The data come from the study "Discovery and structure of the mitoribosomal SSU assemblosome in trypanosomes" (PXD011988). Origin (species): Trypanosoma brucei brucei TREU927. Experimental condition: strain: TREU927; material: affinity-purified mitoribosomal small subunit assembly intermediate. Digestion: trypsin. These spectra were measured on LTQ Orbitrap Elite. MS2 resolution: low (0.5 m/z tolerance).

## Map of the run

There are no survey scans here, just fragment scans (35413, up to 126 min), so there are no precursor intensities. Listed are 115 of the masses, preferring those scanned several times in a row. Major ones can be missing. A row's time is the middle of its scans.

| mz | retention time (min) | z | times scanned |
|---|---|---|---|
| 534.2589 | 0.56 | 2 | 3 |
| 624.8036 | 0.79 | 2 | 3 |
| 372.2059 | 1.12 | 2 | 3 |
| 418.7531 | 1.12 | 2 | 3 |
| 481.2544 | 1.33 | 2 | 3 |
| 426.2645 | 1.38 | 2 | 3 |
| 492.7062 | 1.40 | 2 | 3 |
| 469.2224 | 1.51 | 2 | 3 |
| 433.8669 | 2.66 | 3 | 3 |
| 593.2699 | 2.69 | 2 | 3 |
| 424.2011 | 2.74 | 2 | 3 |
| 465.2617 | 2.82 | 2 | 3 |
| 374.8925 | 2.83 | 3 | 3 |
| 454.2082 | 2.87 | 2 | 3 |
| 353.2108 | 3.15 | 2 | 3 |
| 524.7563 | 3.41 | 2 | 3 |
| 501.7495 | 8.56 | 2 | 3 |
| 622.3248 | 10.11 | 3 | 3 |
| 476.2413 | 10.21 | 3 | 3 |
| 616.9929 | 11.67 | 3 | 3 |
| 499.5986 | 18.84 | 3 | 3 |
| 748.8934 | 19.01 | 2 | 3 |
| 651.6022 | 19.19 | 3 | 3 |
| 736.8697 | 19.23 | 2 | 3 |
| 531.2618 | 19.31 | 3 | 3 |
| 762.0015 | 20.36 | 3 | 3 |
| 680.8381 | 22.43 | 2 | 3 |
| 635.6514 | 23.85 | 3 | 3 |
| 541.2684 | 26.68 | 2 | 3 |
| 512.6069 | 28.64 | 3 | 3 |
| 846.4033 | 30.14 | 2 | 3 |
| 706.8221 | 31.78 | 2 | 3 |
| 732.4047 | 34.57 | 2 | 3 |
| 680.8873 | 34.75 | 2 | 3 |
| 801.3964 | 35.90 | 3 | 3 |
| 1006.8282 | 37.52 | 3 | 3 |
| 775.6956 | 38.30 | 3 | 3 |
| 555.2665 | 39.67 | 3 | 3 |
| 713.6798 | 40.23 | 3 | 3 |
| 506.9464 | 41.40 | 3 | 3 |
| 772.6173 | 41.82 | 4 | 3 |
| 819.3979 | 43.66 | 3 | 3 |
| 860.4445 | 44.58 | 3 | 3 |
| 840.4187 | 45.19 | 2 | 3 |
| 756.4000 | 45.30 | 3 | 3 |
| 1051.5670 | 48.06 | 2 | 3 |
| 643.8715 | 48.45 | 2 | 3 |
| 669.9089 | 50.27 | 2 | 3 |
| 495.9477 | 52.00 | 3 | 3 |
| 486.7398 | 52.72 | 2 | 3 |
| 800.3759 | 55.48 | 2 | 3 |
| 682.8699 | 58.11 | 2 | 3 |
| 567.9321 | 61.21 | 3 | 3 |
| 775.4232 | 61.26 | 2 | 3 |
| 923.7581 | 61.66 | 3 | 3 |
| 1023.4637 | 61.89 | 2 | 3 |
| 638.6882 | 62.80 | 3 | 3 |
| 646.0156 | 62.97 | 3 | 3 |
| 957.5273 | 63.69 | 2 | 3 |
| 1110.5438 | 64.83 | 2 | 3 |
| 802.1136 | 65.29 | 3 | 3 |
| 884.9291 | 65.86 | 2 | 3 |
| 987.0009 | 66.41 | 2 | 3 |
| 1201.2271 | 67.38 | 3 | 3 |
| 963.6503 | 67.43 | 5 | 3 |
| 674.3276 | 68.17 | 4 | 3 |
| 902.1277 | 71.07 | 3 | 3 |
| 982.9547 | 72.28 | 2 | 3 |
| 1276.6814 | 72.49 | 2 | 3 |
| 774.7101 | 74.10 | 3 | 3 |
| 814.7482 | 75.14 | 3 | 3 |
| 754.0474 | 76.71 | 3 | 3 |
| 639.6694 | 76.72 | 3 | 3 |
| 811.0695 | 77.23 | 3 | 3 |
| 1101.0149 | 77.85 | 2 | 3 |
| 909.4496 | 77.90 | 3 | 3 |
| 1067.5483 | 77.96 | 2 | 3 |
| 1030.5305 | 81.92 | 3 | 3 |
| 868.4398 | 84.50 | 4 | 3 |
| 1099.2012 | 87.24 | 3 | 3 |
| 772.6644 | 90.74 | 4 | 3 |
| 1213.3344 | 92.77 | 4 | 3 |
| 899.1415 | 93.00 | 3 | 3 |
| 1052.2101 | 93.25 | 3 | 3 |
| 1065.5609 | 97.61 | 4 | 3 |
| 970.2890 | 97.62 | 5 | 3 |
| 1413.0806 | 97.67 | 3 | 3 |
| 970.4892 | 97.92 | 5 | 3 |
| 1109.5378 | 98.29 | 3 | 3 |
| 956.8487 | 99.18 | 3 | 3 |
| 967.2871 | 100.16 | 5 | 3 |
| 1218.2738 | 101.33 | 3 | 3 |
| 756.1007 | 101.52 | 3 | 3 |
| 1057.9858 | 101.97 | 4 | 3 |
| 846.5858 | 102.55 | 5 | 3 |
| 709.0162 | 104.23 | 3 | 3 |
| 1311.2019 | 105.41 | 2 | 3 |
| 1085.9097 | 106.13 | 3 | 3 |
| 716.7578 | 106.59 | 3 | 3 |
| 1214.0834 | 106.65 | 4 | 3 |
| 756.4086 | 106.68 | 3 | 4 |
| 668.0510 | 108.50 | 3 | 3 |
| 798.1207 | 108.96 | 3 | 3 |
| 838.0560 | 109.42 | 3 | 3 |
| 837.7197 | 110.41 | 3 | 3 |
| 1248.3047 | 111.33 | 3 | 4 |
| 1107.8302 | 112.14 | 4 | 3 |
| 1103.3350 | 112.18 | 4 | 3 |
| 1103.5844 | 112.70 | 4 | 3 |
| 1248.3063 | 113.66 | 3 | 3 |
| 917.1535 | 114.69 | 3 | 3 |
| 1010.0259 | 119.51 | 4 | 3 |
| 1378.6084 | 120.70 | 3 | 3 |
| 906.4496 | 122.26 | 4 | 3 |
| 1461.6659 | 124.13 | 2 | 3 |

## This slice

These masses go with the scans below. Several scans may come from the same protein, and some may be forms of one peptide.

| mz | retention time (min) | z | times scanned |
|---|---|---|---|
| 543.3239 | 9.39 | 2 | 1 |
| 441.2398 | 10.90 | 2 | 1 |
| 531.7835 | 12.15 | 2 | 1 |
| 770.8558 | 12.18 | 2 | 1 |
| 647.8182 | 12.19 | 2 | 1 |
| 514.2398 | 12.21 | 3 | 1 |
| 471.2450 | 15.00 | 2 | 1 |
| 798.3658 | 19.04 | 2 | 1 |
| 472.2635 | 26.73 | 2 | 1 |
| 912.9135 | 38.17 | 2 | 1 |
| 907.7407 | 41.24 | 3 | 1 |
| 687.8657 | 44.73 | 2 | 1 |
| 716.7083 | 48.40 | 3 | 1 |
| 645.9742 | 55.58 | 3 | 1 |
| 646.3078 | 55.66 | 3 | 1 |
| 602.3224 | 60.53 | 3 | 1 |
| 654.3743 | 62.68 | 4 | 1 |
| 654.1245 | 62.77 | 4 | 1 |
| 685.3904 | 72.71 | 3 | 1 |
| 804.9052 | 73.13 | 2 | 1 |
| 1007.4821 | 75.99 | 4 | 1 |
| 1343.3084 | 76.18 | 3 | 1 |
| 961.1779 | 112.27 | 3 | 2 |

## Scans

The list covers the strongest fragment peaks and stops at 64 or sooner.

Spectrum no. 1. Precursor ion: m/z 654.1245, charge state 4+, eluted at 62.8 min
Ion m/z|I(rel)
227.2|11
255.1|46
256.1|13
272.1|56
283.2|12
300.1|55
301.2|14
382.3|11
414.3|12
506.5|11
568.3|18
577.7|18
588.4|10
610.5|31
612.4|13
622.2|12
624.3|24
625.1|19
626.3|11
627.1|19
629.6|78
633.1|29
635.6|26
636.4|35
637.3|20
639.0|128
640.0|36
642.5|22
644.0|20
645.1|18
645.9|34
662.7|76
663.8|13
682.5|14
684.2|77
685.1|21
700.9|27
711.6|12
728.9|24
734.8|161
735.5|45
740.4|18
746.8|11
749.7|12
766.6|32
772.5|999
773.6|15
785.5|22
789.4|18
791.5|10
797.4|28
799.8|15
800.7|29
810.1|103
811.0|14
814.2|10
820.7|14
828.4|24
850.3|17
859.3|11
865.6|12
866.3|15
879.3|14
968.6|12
Leading candidate: WLLTDVGVHLLPQLHHNLIPAAR, probability 95%
Ions assigned: {"272.1": "a2", "624.3": "b11^2", "635.6": "y11^2", "684.2": "y12^2", "734.8": "y20^3", "772.5": "y21^3", "785.5": "b7", "810.1": "y22^3"}

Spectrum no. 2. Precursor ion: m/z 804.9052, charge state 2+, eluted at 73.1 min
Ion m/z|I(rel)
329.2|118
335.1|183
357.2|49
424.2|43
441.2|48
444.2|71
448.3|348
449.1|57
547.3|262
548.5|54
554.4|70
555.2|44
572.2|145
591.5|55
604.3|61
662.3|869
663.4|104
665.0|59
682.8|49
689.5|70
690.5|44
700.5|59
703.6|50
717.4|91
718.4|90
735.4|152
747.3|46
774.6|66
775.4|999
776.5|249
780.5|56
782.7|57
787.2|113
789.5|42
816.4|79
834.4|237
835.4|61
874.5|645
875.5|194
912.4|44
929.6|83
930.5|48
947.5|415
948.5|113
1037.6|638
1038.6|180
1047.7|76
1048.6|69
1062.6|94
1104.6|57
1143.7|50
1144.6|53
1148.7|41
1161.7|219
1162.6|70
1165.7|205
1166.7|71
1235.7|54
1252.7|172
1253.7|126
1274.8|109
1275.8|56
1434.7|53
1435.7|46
Leading candidate: AGDLSQYVIDVLC(cam)R, probability 99%
Ions assigned: {"329.2": "a4", "335.1": "y2", "357.2": "b4", "444.2": "b5", "448.3": "y3", "449.1": "y3+i", "547.3": "y4", "554.4": "b6-H2O", "572.2": "b6", "662.3": "y5", "663.4": "y5+i", "717.4": "b7-H2O", "735.4": "b7", "775.4": "y6", "776.5": "y6+i", "816.4": "b8-H2O", "834.4": "b8", "835.4": "b8+i", "874.5": "y7", "875.5": "y7+i", "929.6": "b9-H2O", "947.5": "b9", "948.5": "b9+i", "1037.6": "y8", "1038.6": "y8+i", "1062.6": "b10", "1143.7": "b11-H2O", "1144.6": "b11-NH3", "1148.7": "y9-NH3", "1161.7": "b11", "1162.6": "b11+i", "1165.7": "y9", "1166.7": "y9+i", "1235.7": "y10-NH3", "1252.7": "y10", "1253.7": "y10+i", "1274.8": "b12", "1275.8": "b12+i", "1434.7": "b13", "1435.7": "b13+i"}

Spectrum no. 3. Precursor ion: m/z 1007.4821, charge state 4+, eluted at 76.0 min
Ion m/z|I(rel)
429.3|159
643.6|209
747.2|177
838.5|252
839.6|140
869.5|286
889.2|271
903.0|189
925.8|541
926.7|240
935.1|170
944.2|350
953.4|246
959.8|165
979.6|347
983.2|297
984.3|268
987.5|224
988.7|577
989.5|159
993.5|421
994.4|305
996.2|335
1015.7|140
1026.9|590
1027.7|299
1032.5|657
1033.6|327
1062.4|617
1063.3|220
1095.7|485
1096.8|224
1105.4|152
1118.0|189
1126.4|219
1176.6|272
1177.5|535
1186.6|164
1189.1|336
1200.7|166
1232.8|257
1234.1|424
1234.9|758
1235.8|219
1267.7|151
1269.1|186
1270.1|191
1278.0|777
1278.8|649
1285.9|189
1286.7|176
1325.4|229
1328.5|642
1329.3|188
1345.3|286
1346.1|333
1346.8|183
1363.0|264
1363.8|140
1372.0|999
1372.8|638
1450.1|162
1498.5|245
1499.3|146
Leading candidate: YHQPSSTSGSPGVSTSDTQASDIEDFIHPSPFLLFFK, probability 99%
Ions assigned: {"429.3": "b3", "643.6": "b13^2", "747.2": "y12^2", "838.5": "b17^2", "889.2": "b18^2", "925.8": "y15^2", "944.2": "b19-H2O^2", "979.6": "b20-H2O^2", "983.2": "y16^2", "988.7": "b20^2", "1026.9": "y17^2", "1032.5": "b10", "1033.6": "b10+i", "1062.4": "y18^2", "1095.7": "y9", "1096.8": "y9+i", "1126.4": "y19^2", "1176.6": "y20^2", "1186.6": "b12", "1200.7": "y34^3", "1232.8": "y10", "1234.1": "y21^2", "1267.7": "b13-H2O", "1278.0": "y22^2", "1285.9": "b13", "1286.7": "b13+i", "1328.5": "y23^2", "1346.1": "y11", "1363.0": "y24-H2O^2", "1372.0": "y24^2", "1450.1": "y26^2", "1498.5": "y27^2"}

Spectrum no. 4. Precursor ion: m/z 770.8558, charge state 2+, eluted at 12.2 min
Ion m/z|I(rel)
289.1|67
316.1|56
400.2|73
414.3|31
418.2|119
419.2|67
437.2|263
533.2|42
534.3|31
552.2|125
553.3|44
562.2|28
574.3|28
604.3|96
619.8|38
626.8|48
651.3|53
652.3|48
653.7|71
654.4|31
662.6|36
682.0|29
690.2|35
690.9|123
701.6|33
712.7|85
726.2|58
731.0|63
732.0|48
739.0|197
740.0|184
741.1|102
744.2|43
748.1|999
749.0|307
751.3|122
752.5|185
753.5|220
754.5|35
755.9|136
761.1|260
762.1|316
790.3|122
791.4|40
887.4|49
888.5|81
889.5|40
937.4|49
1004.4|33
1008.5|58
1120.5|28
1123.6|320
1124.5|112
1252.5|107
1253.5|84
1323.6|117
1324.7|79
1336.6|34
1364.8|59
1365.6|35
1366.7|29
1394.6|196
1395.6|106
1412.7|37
Leading candidate: SFVNRGESMDEAAK, probability 99%
Ions assigned: {"289.1": "y3", "316.1": "b3-H2O", "400.2": "y4-H2O", "418.2": "y4", "533.2": "y5", "604.3": "b5", "751.3": "y7", "762.1": "prec-H2O^2", "790.3": "b7", "791.4": "b7+i", "937.4": "y9", "1008.5": "b9", "1123.6": "b10", "1124.5": "b10+i", "1252.5": "b11", "1253.5": "b11+i", "1323.6": "b12", "1324.7": "b12+i", "1394.6": "b13", "1395.6": "b13+i"}

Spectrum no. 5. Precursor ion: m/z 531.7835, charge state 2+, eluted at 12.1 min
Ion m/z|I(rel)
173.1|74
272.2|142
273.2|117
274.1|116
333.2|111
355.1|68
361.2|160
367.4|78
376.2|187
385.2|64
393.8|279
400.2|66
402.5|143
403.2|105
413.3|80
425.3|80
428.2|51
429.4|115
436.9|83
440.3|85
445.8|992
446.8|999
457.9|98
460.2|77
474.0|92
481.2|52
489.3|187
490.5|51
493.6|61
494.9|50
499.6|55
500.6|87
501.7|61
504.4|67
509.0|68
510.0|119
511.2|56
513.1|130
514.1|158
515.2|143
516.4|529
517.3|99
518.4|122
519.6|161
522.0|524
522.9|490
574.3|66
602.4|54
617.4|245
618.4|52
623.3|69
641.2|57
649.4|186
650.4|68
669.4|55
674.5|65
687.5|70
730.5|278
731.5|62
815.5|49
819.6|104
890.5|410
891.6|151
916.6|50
Leading candidate: TAC(cam)LQLTQK, probability 99%
Ions assigned: {"173.1": "b2", "333.2": "b3", "376.2": "y3", "428.2": "b4-H2O", "436.9": "y7-H2O^2", "445.8": "y7^2", "489.3": "y4", "574.3": "b5", "617.4": "y5", "618.4": "y5+i", "669.4": "b6-H2O", "687.5": "b6", "730.5": "y6", "731.5": "y6+i", "890.5": "y7", "891.6": "y7+i", "916.6": "b8"}

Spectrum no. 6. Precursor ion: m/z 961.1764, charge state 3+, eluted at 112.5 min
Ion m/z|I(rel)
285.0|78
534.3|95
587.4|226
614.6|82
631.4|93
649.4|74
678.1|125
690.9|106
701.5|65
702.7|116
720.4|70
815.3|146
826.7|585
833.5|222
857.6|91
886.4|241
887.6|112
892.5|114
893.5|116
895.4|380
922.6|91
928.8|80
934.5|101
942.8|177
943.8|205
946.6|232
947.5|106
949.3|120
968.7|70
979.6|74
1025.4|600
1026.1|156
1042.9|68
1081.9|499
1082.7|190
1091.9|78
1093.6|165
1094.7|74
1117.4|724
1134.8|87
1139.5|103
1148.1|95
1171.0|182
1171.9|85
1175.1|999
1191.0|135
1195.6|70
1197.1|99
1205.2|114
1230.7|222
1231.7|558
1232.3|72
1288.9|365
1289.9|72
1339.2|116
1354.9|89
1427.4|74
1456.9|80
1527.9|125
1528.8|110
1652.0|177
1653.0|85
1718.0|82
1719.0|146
Leading candidate: GFTDLDALLFHPEAPSPMELLLSVLR, probability 99%
Ions assigned: {"534.3": "b5", "587.4": "y5", "631.4": "b6-H2O", "649.4": "b6", "678.1": "y12^2 or y18-H2O^3", "720.4": "b7", "826.7": "y15^2", "833.5": "b8", "893.5": "y24^3", "895.4": "y16^2", "942.8": "y8", "946.6": "b9", "947.5": "b9+i", "968.7": "y17^2", "1025.4": "y18^2", "1026.1": "b19-H2O^2", "1081.9": "y19^2", "1091.9": "b20^2", "1093.6": "b10", "1094.7": "b10+i", "1117.4": "y20^2", "1148.1": "b21^2", "1175.1": "y21^2", "1195.6": "b22-H2O^2", "1230.7": "b11", "1231.7": "y22^2", "1288.9": "y23^2", "1339.2": "y24^2", "1354.9": "y12", "1456.9": "b13", "1527.9": "b14", "1528.8": "b14+i", "1652.0": "y15", "1653.0": "y15+i"}

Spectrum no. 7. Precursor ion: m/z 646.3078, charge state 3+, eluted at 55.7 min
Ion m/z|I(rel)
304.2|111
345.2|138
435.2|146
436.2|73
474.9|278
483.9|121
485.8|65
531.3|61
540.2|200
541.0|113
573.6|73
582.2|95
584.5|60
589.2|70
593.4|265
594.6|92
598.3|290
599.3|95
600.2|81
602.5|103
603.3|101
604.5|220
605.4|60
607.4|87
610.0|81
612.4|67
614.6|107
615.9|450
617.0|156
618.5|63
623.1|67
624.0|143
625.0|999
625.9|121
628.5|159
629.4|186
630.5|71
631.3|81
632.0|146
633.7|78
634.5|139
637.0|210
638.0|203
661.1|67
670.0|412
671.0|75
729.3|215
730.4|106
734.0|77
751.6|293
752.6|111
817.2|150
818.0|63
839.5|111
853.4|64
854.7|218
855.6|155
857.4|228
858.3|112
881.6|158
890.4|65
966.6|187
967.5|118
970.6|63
Leading candidate: RYEPYGSLLQMYMER picked at isotope +1, probability 99%
Ions assigned: {"304.2": "y2", "435.2": "y3", "474.9": "b8-H2O^2", "483.9": "b8^2", "485.8": "y7^2", "531.3": "b9-H2O^2", "540.2": "b9^2", "598.3": "y4", "599.3": "y4+i", "604.5": "b10^2", "614.6": "y10^2", "670.0": "b11^2", "729.3": "y5", "730.4": "y5+i", "751.6": "b12^2", "817.2": "b13^2", "853.4": "b7", "857.4": "y6", "858.3": "y6+i", "881.6": "b14^2 or y14-H2O^2", "890.4": "y14^2", "966.6": "b8", "967.5": "b8+i", "970.6": "y7"}

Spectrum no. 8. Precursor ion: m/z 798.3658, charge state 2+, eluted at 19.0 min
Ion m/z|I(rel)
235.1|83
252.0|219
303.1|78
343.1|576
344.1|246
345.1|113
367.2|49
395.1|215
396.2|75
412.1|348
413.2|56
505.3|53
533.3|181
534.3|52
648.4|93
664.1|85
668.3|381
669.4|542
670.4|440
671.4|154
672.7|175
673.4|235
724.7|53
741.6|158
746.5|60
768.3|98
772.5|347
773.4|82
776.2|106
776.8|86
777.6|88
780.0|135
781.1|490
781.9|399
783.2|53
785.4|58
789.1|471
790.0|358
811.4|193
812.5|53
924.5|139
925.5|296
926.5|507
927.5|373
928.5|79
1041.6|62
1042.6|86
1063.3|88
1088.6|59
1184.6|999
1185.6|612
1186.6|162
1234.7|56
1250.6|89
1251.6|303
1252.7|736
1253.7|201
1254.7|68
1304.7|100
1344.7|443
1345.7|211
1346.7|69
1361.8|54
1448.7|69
Leading candidate: NHC(cam)PYLYDTASVR, probability 99%
Ions assigned: {"235.1": "b2-NH3", "252.0": "b2", "395.1": "b3-NH3", "396.2": "b3-NH3+i", "412.1": "b3", "413.2": "b3+i", "533.3": "y5", "534.3": "y5+i", "648.4": "y6", "741.6": "y12^2", "768.3": "b6-NH3", "785.4": "b6", "789.1": "prec-H2O^2", "811.4": "y7", "812.5": "y7+i", "924.5": "y8", "1063.3": "b8", "1184.6": "y10", "1185.6": "y10+i", "1304.7": "b11-H2O", "1344.7": "y11", "1345.7": "y11+i"}

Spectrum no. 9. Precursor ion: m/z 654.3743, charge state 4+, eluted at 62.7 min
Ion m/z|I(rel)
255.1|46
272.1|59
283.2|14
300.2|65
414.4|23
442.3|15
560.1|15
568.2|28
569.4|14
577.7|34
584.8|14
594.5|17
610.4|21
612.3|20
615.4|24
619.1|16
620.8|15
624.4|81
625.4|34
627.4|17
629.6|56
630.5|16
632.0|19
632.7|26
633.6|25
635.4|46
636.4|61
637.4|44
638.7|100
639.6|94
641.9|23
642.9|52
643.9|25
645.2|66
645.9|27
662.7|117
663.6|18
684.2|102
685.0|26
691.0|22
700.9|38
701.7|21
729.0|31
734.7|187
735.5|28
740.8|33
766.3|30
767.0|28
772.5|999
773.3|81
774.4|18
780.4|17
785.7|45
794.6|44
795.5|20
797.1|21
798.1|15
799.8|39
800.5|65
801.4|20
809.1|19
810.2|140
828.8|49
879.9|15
Leading candidate: WLLTDVGVHLLPQLHHNLIPAAR picked at isotope +1, probability 95%
Ions assigned: {"414.4": "y4", "624.4": "b11^2", "629.6": "b5", "630.5": "b5+i", "662.7": "y18^3", "684.2": "y12^2", "740.8": "y13^2", "772.5": "y21^3", "785.7": "b7", "810.2": "y22^3"}

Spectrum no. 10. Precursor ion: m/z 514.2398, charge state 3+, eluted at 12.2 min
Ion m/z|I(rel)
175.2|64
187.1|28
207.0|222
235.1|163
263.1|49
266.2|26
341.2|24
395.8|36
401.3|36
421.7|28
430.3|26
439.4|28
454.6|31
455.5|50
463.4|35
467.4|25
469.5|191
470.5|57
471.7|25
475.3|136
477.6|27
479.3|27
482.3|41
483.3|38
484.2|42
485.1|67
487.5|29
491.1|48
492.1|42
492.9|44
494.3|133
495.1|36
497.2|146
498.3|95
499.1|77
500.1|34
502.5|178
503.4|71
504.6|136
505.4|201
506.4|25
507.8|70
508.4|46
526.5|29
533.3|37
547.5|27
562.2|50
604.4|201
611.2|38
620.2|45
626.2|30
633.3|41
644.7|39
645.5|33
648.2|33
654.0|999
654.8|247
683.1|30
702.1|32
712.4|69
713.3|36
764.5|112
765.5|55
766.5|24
Leading candidate: SFVNRGESMDEAAK, probability 98%
Ions assigned: {"207.0": "a2", "235.1": "b2", "469.5": "y9^2", "504.6": "b9^2", "533.3": "y5", "604.4": "b5 or y11^2", "654.0": "y12^2"}

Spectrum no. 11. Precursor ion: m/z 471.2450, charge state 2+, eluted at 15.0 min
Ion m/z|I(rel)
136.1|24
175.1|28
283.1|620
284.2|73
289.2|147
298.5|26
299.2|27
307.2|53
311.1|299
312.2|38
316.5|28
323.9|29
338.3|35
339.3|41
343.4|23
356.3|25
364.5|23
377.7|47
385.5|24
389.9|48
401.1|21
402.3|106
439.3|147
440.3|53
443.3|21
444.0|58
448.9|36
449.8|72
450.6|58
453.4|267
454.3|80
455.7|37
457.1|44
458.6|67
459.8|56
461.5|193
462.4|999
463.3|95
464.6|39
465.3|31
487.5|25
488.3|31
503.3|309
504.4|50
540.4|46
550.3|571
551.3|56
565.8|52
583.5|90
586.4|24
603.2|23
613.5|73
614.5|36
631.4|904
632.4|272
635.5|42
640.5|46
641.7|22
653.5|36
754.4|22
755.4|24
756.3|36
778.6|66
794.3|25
Leading candidate: YFQTLNR, probability 99%
Ions assigned: {"175.1": "y1", "283.1": "a2", "289.2": "y2", "311.1": "b2", "402.3": "y3", "439.3": "b3", "440.3": "b3+i", "462.4": "prec-H2O^2", "503.3": "y4", "504.4": "y4+i", "540.4": "b4", "613.5": "y5-H2O", "631.4": "y5", "632.4": "y5+i", "653.5": "b5", "778.6": "y6"}

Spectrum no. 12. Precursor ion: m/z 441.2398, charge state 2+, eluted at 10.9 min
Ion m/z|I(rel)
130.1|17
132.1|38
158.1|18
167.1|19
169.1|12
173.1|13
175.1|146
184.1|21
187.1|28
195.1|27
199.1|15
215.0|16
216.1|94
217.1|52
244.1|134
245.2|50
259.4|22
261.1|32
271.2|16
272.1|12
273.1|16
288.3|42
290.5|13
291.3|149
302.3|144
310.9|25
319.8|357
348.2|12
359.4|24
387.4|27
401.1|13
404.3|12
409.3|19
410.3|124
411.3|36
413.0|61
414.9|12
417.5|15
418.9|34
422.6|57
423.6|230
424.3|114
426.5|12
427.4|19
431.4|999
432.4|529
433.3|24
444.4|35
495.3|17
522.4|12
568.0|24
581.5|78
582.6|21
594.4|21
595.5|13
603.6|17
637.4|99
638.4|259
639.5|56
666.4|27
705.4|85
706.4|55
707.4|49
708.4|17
Leading candidate: GWGHGVLR, probability 99%
Ions assigned: {"175.1": "y1", "216.1": "a2", "244.1": "b2", "288.3": "y2", "291.3": "y5^2", "319.8": "y6^2", "387.4": "y3", "410.3": "a4", "444.4": "y4", "594.4": "b6", "638.4": "y6", "639.5": "y6+i", "707.4": "b7", "708.4": "b7+i"}

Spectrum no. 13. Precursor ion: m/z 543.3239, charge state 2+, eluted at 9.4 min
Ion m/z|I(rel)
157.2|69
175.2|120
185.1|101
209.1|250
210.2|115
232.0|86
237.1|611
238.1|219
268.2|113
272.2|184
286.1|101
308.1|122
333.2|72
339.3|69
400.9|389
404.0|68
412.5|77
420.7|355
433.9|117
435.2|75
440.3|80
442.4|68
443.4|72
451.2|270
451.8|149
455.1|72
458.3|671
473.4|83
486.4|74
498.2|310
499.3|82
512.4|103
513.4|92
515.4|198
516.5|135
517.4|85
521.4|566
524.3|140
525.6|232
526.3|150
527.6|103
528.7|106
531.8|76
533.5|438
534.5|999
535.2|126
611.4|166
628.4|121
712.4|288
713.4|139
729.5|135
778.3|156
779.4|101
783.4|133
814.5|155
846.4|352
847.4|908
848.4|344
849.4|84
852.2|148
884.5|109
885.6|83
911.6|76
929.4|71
Leading candidate: ALTATISRPR, probability 99%
Ions assigned: {"175.2": "y1", "185.1": "b2", "268.2": "b3-H2O", "272.2": "y2", "286.1": "b3", "339.3": "b4-H2O", "400.9": "y7^2", "440.3": "b5-H2O", "442.4": "y8-H2O^2", "458.3": "b5", "515.4": "y4", "534.5": "prec-H2O^2", "611.4": "y5-NH3", "628.4": "y5", "712.4": "y6-NH3", "713.4": "y6-NH3+i", "729.5": "y6", "814.5": "b8", "884.5": "y8-NH3", "911.6": "b9"}

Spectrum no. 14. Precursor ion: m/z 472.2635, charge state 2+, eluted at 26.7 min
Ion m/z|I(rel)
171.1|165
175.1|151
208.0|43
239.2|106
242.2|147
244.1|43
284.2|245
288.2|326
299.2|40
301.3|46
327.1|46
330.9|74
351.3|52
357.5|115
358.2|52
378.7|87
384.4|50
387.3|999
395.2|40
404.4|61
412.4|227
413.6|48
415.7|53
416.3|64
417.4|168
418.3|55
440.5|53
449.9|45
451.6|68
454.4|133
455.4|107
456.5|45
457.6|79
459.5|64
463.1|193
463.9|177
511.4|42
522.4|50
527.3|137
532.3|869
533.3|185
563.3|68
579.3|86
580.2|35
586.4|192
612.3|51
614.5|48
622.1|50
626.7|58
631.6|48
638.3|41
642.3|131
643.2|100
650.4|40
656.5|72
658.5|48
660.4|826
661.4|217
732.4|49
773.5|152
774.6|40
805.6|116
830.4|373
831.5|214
Leading candidate: LGLQDELR, probability 99%
Ions assigned: {"171.1": "b2", "175.1": "y1", "284.2": "b3", "288.2": "y2", "387.3": "y6^2", "395.2": "b4-NH3", "412.4": "b4", "415.7": "y7^2", "417.4": "y3", "418.3": "y3+i", "463.1": "prec-H2O^2", "527.3": "b5", "532.3": "y4", "533.3": "y4+i", "638.3": "b6-H2O", "642.3": "y5-H2O", "656.5": "b6", "660.4": "y5", "661.4": "y5+i", "773.5": "y6", "774.6": "y6+i", "830.4": "y7", "831.5": "y7+i"}

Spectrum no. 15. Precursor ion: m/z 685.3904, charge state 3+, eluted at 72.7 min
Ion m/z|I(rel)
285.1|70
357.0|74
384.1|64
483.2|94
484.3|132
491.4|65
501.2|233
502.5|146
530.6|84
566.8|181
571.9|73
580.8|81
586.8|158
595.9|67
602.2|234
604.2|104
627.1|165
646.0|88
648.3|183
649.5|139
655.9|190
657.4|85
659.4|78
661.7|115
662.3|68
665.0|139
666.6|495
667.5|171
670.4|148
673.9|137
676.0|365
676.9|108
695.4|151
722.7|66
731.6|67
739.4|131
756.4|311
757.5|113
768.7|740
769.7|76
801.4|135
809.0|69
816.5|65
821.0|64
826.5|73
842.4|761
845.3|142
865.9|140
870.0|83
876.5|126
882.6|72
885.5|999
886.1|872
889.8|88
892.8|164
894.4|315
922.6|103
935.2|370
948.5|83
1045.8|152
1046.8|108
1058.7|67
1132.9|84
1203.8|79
Leading candidate: ANVSFFGQASPLIALHILR, probability 99%
Ions assigned: {"285.1": "b3", "384.1": "y3-NH3", "501.2": "b5-H2O", "566.8": "y10^2", "648.3": "b6-H2O", "666.6": "y12^2", "695.4": "y13^2 or a7", "722.7": "y6", "768.7": "y14^2", "842.4": "y15^2", "885.5": "y16^2", "922.6": "b9", "935.2": "y17^2", "948.5": "y8", "1045.8": "y9", "1046.8": "y9+i", "1203.8": "y11"}

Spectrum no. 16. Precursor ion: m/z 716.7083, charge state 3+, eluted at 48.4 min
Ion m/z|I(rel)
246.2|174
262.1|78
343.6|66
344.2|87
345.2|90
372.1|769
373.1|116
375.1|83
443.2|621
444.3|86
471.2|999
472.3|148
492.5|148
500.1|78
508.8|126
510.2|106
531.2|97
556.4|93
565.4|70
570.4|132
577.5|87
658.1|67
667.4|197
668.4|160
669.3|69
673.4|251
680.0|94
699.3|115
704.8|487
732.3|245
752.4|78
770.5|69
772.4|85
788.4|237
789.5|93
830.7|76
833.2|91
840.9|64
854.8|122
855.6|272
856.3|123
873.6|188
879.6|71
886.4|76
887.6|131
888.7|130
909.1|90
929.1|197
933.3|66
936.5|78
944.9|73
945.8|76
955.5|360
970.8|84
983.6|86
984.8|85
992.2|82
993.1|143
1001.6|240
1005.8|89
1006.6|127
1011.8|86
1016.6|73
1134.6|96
Leading candidate: HTSSAGAASYTLQTVYHILK, probability 99%
Ions assigned: {"508.8": "b11-H2O^2", "510.2": "y4", "565.4": "b12-H2O^2", "673.4": "y5", "680.0": "b14-H2O^2", "752.4": "b9-H2O", "770.5": "b9", "772.4": "y6", "833.2": "y15^2", "855.6": "y7-H2O", "873.6": "y7", "879.6": "b17-H2O^2", "933.3": "b10", "955.5": "y18^2", "983.6": "y8-H2O", "1001.6": "y8", "1016.6": "b11-H2O"}

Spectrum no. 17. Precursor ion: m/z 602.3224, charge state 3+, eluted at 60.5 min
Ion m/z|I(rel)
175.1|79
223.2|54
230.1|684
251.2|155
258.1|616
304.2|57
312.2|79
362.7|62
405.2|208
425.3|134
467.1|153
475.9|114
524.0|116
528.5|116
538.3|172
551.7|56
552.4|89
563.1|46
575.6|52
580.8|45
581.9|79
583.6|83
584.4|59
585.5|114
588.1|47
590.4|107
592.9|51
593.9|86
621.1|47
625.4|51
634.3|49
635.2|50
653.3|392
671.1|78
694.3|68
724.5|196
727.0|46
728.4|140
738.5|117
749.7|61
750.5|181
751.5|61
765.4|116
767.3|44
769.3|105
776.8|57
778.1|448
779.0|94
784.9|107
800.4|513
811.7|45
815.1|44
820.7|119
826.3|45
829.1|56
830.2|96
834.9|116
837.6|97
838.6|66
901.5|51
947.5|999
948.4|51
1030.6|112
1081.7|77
Leading candidate: HIVDGLDMSLWLLHR, probability 99%
Ions assigned: {"175.1": "y1", "223.2": "a2", "251.2": "b2", "312.2": "y2", "362.7": "y5^2", "425.3": "y3", "475.9": "b9-H2O^2", "528.5": "y8^2", "538.3": "y4", "625.4": "b11-H2O^2", "671.1": "y11^2", "724.5": "y5", "728.4": "y12^2", "738.5": "b13-H2O^2", "750.5": "b7", "751.5": "b7+i", "778.1": "y13^2", "834.9": "y14^2", "837.6": "y6", "838.6": "y6+i", "1081.7": "b10"}

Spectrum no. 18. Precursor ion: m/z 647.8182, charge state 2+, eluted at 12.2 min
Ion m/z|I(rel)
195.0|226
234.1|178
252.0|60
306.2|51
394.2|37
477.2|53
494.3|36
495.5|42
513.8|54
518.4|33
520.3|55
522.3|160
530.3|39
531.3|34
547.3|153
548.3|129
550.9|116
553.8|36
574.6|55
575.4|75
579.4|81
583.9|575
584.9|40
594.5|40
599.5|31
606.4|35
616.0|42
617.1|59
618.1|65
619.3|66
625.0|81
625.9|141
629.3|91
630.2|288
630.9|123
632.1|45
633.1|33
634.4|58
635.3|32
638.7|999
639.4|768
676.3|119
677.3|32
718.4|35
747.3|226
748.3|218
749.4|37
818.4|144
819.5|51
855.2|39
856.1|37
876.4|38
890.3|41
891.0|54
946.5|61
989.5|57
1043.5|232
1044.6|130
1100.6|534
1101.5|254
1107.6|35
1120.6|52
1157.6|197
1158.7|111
Leading candidate: HGGPQAAEQLMR, probability 99%
Ions assigned: {"195.0": "b2", "234.1": "b3-H2O", "252.0": "b3", "306.2": "y2", "477.2": "b5", "520.3": "a6", "522.3": "y9^2", "547.3": "y4", "548.3": "b6", "550.9": "y10^2", "579.4": "y11^2", "619.3": "b7", "638.7": "prec-H2O^2", "676.3": "y5", "677.3": "y5+i", "747.3": "y6", "818.4": "y7", "819.5": "y7+i", "876.4": "b9", "946.5": "y8", "989.5": "b10", "1043.5": "y9", "1044.6": "y9+i", "1100.6": "y10", "1101.5": "y10+i", "1120.6": "b11", "1157.6": "y11", "1158.7": "y11+i"}

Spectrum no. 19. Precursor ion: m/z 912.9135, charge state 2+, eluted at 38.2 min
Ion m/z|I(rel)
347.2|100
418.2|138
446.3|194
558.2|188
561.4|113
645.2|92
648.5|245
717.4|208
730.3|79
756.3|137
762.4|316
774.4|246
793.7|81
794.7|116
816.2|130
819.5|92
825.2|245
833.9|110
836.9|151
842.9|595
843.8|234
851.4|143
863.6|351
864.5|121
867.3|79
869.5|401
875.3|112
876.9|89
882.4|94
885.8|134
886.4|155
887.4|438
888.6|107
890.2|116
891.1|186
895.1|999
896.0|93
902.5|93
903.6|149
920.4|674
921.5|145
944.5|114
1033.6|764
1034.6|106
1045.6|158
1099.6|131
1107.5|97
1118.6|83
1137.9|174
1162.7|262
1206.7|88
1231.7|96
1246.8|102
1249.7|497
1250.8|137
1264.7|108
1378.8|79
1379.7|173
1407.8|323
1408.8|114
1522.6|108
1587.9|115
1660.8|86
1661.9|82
Leading candidate: GTGSDGTSELGTNSDWLK, probability 99%
Ions assigned: {"418.2": "b5", "446.3": "y3", "558.2": "b7-H2O", "561.4": "y4", "648.5": "y5", "762.4": "y6", "774.4": "b9-H2O", "833.9": "y16^2", "863.6": "y7", "864.5": "y7+i", "887.4": "b10-H2O", "888.6": "b10-H2O+i", "902.5": "y8-H2O", "920.4": "y8", "921.5": "y8+i", "944.5": "b11-H2O", "1033.6": "y9", "1034.6": "y9+i", "1045.6": "b12-H2O", "1162.7": "y10", "1249.7": "y11", "1250.8": "y11+i", "1264.7": "b14", "1379.7": "b15", "1407.8": "y13", "1408.8": "y13+i", "1660.8": "b17-H2O", "1661.9": "b17-H2O+i"}

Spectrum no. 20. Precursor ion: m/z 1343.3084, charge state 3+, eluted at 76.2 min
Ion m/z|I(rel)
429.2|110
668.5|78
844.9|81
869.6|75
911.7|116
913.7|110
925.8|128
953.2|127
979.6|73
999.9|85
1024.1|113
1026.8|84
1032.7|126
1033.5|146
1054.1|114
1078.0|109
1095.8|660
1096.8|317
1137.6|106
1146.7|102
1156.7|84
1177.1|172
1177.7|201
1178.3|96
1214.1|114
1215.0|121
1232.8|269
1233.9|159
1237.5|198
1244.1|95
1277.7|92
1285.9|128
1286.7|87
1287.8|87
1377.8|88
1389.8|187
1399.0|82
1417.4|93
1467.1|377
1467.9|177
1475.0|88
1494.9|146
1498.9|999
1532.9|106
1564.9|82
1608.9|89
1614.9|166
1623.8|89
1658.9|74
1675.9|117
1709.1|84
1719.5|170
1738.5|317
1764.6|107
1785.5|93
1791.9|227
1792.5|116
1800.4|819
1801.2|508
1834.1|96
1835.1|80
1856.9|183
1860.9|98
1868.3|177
Leading candidate: YHQPSSTSGSPGVSTSDTQ(deam)ASDIEDFIHPSPFLLFFK, probability 30%
Ions assigned: {"429.2": "b3", "911.7": "y7", "925.8": "y15^2", "999.9": "y27^3", "1026.8": "y17^2", "1032.7": "b10 or b21^2", "1095.8": "y9", "1096.8": "y9+i", "1137.6": "b23-H2O^2", "1146.7": "b23^2", "1177.1": "y20^2", "1232.8": "y10", "1233.9": "y10+i", "1285.9": "b13", "1286.7": "b13+i", "1389.8": "b27-H2O^2", "1399.0": "b27^2", "1467.1": "b28^2", "1475.0": "y12-H2O", "1498.9": "y27^2", "1532.9": "a16", "1658.9": "b17-NH3", "1675.9": "b17", "1785.5": "b34-H2O^2", "1800.4": "y34^2", "1868.3": "b35^2"}

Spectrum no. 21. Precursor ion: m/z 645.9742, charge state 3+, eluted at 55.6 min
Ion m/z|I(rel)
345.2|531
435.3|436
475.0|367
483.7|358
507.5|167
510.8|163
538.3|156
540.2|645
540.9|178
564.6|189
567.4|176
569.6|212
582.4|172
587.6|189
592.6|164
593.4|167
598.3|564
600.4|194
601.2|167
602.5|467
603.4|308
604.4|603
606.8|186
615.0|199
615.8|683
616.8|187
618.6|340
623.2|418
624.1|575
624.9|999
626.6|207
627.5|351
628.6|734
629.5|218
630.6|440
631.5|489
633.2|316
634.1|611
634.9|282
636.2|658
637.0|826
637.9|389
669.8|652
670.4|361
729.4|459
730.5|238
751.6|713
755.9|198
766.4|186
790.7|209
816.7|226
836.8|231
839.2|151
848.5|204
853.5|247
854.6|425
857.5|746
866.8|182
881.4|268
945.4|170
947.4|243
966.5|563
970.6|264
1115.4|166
Leading candidate: RYEPYGSLLQMYMER, probability 99%
Ions assigned: {"435.3": "y3", "483.7": "b8^2", "540.2": "b9^2", "598.3": "y4", "604.4": "b10^2", "669.8": "b11^2", "729.4": "y5", "730.5": "y5+i", "751.6": "b12^2", "766.4": "b6", "853.5": "b7", "857.5": "y6", "881.4": "b14^2 or y14-H2O^2", "966.5": "b8", "970.6": "y7"}

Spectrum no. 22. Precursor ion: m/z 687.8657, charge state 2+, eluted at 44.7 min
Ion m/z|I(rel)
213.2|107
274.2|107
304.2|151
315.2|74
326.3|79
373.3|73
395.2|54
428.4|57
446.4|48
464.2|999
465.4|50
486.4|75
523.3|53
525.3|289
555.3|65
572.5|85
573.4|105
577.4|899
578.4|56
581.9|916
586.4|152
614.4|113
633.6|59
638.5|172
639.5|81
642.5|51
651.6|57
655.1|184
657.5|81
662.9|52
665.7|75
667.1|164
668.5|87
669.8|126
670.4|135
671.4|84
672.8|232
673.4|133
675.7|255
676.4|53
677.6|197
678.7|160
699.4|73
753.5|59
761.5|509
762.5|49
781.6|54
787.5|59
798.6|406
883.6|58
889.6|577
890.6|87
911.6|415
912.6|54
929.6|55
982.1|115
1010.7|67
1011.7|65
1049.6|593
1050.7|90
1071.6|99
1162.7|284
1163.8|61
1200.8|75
Leading candidate: VLLC(cam)QALLC(cam)ER, probability 99%
Ions assigned: {"213.2": "b2", "304.2": "y2", "326.3": "b3", "446.4": "y3-H2O", "464.2": "y3", "465.4": "y3+i", "486.4": "b4", "525.3": "y8^2", "577.4": "y4", "578.4": "y4+i", "581.9": "y9^2", "586.4": "a5", "614.4": "b5", "638.5": "y10^2", "673.4": "y5-NH3", "761.5": "y6", "762.5": "y6+i", "781.6": "b7-NH3", "798.6": "b7", "883.6": "a8", "889.6": "y7", "890.6": "y7+i", "911.6": "b8", "912.6": "b8+i", "1049.6": "y8", "1050.7": "y8+i", "1071.6": "b9", "1162.7": "y9", "1163.8": "y9+i", "1200.8": "b10"}

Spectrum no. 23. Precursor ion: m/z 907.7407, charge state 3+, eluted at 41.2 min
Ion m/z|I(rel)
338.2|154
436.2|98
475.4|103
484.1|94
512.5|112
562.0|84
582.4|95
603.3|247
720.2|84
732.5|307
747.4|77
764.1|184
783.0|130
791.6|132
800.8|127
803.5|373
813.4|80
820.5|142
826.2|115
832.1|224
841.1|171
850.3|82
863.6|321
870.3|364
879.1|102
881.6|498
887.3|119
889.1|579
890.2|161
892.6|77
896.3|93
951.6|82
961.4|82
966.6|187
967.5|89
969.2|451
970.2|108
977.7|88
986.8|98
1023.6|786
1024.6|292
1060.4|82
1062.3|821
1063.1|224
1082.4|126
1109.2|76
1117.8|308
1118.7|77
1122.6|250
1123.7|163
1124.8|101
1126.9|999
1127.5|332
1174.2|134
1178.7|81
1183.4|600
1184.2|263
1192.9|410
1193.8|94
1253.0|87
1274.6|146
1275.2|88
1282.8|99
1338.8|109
Leading candidate: GGNQLEWC(cam)HLSTSEVGYAEQHYR, probability 99%
Ions assigned: {"338.2": "y2", "475.4": "y3", "512.5": "y8^2", "562.0": "y9^2", "582.4": "b6-NH3", "603.3": "y4", "732.5": "y5", "764.1": "y13^2", "791.6": "b14-H2O^2", "800.8": "b14^2", "803.5": "y6", "820.5": "y14^2", "832.1": "y20^3", "841.1": "b15-H2O^2", "889.1": "y15^2", "966.6": "y7", "967.5": "y7+i", "969.2": "y16^2", "1023.6": "y8", "1024.6": "y8+i", "1060.4": "b19^2", "1062.3": "y17^2", "1122.6": "y9", "1123.7": "y9+i", "1126.9": "y18^2", "1178.7": "b10-NH3", "1183.4": "y19^2", "1192.9": "b21^2", "1282.8": "b11", "1338.8": "y11"}

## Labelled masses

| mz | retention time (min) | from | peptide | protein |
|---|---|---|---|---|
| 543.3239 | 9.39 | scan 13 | ALTATISRPR | Tb07.27E10.570 |
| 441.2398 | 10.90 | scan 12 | GWGHGVLR | Tb07.27E10.570 |
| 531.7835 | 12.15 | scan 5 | TAC(cam)LQLTQK | Tb07.27E10.570 |
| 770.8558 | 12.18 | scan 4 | SFVNRGESMDEAAK | Tb07.27E10.570 |
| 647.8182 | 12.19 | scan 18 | HGGPQAAEQLMR | Tb07.27E10.570 |
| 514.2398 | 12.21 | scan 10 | SFVNRGESMDEAAK | Tb07.27E10.570 |
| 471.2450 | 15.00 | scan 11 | YFQTLNR | Tb07.27E10.570 |
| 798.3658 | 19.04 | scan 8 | NHC(cam)PYLYDTASVR | Tb07.27E10.570 |
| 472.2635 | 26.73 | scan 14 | LGLQDELR | Tb07.27E10.570 |
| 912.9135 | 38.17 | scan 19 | GTGSDGTSELGTNSDWLK | Tb07.27E10.570 |
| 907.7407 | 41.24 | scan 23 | GGNQLEWC(cam)HLSTSEVGYAEQHYR | Tb07.27E10.570 |
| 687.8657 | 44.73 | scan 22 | VLLC(cam)QALLC(cam)ER | Tb07.27E10.570 |
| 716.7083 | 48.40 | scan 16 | HTSSAGAASYTLQTVYHILK | Tb07.27E10.570 |
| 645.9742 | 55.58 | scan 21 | RYEPYGSLLQMYMER | Tb07.27E10.570 |
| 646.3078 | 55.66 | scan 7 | RYEPYGSLLQMYMER picked at isotope +1 | Tb07.27E10.570 |
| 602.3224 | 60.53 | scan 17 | HIVDGLDMSLWLLHR | Tb07.27E10.570 |
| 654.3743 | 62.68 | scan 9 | WLLTDVGVHLLPQLHHNLIPAAR picked at isotope +1 | Tb07.27E10.570 |
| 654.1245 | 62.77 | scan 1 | WLLTDVGVHLLPQLHHNLIPAAR | Tb07.27E10.570 |
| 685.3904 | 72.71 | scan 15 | ANVSFFGQASPLIALHILR | Tb07.27E10.570 |
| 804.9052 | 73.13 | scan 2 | AGDLSQYVIDVLC(cam)R | Tb07.27E10.570 |
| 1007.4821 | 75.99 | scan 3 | YHQPSSTSGSPGVSTSDTQASDIEDFIHPSPFLLFFK | Tb07.27E10.570 |
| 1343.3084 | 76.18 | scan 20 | YHQPSSTSGSPGVSTSDTQ(deam)ASDIEDFIHPSPFLLFFK (only a guess) | Tb07.27E10.570, if the peptide is right |
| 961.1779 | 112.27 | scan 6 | GFTDLDALLFHPEAPSPMELLLSVLR | Tb07.27E10.570 |

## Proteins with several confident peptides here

- Scans 1, 2, 3, 4, 5, 6, 7, 8, 9, 10, 11, 12, 13, 14, 15, 16, 17, 18, 19, 21, 22 and 23: 19 peptides of Uncharacterized protein (Tb07.27E10.570, Q57ZG1). These scans cover residues 50-61, 95-135, 138-200, 283-296, 325-347, 354-361, 388-406, 427-481, 525-531, 544-557, 575-589, 609-631 and 636-643 of its 2068 residues. Scan 20 may belong here too.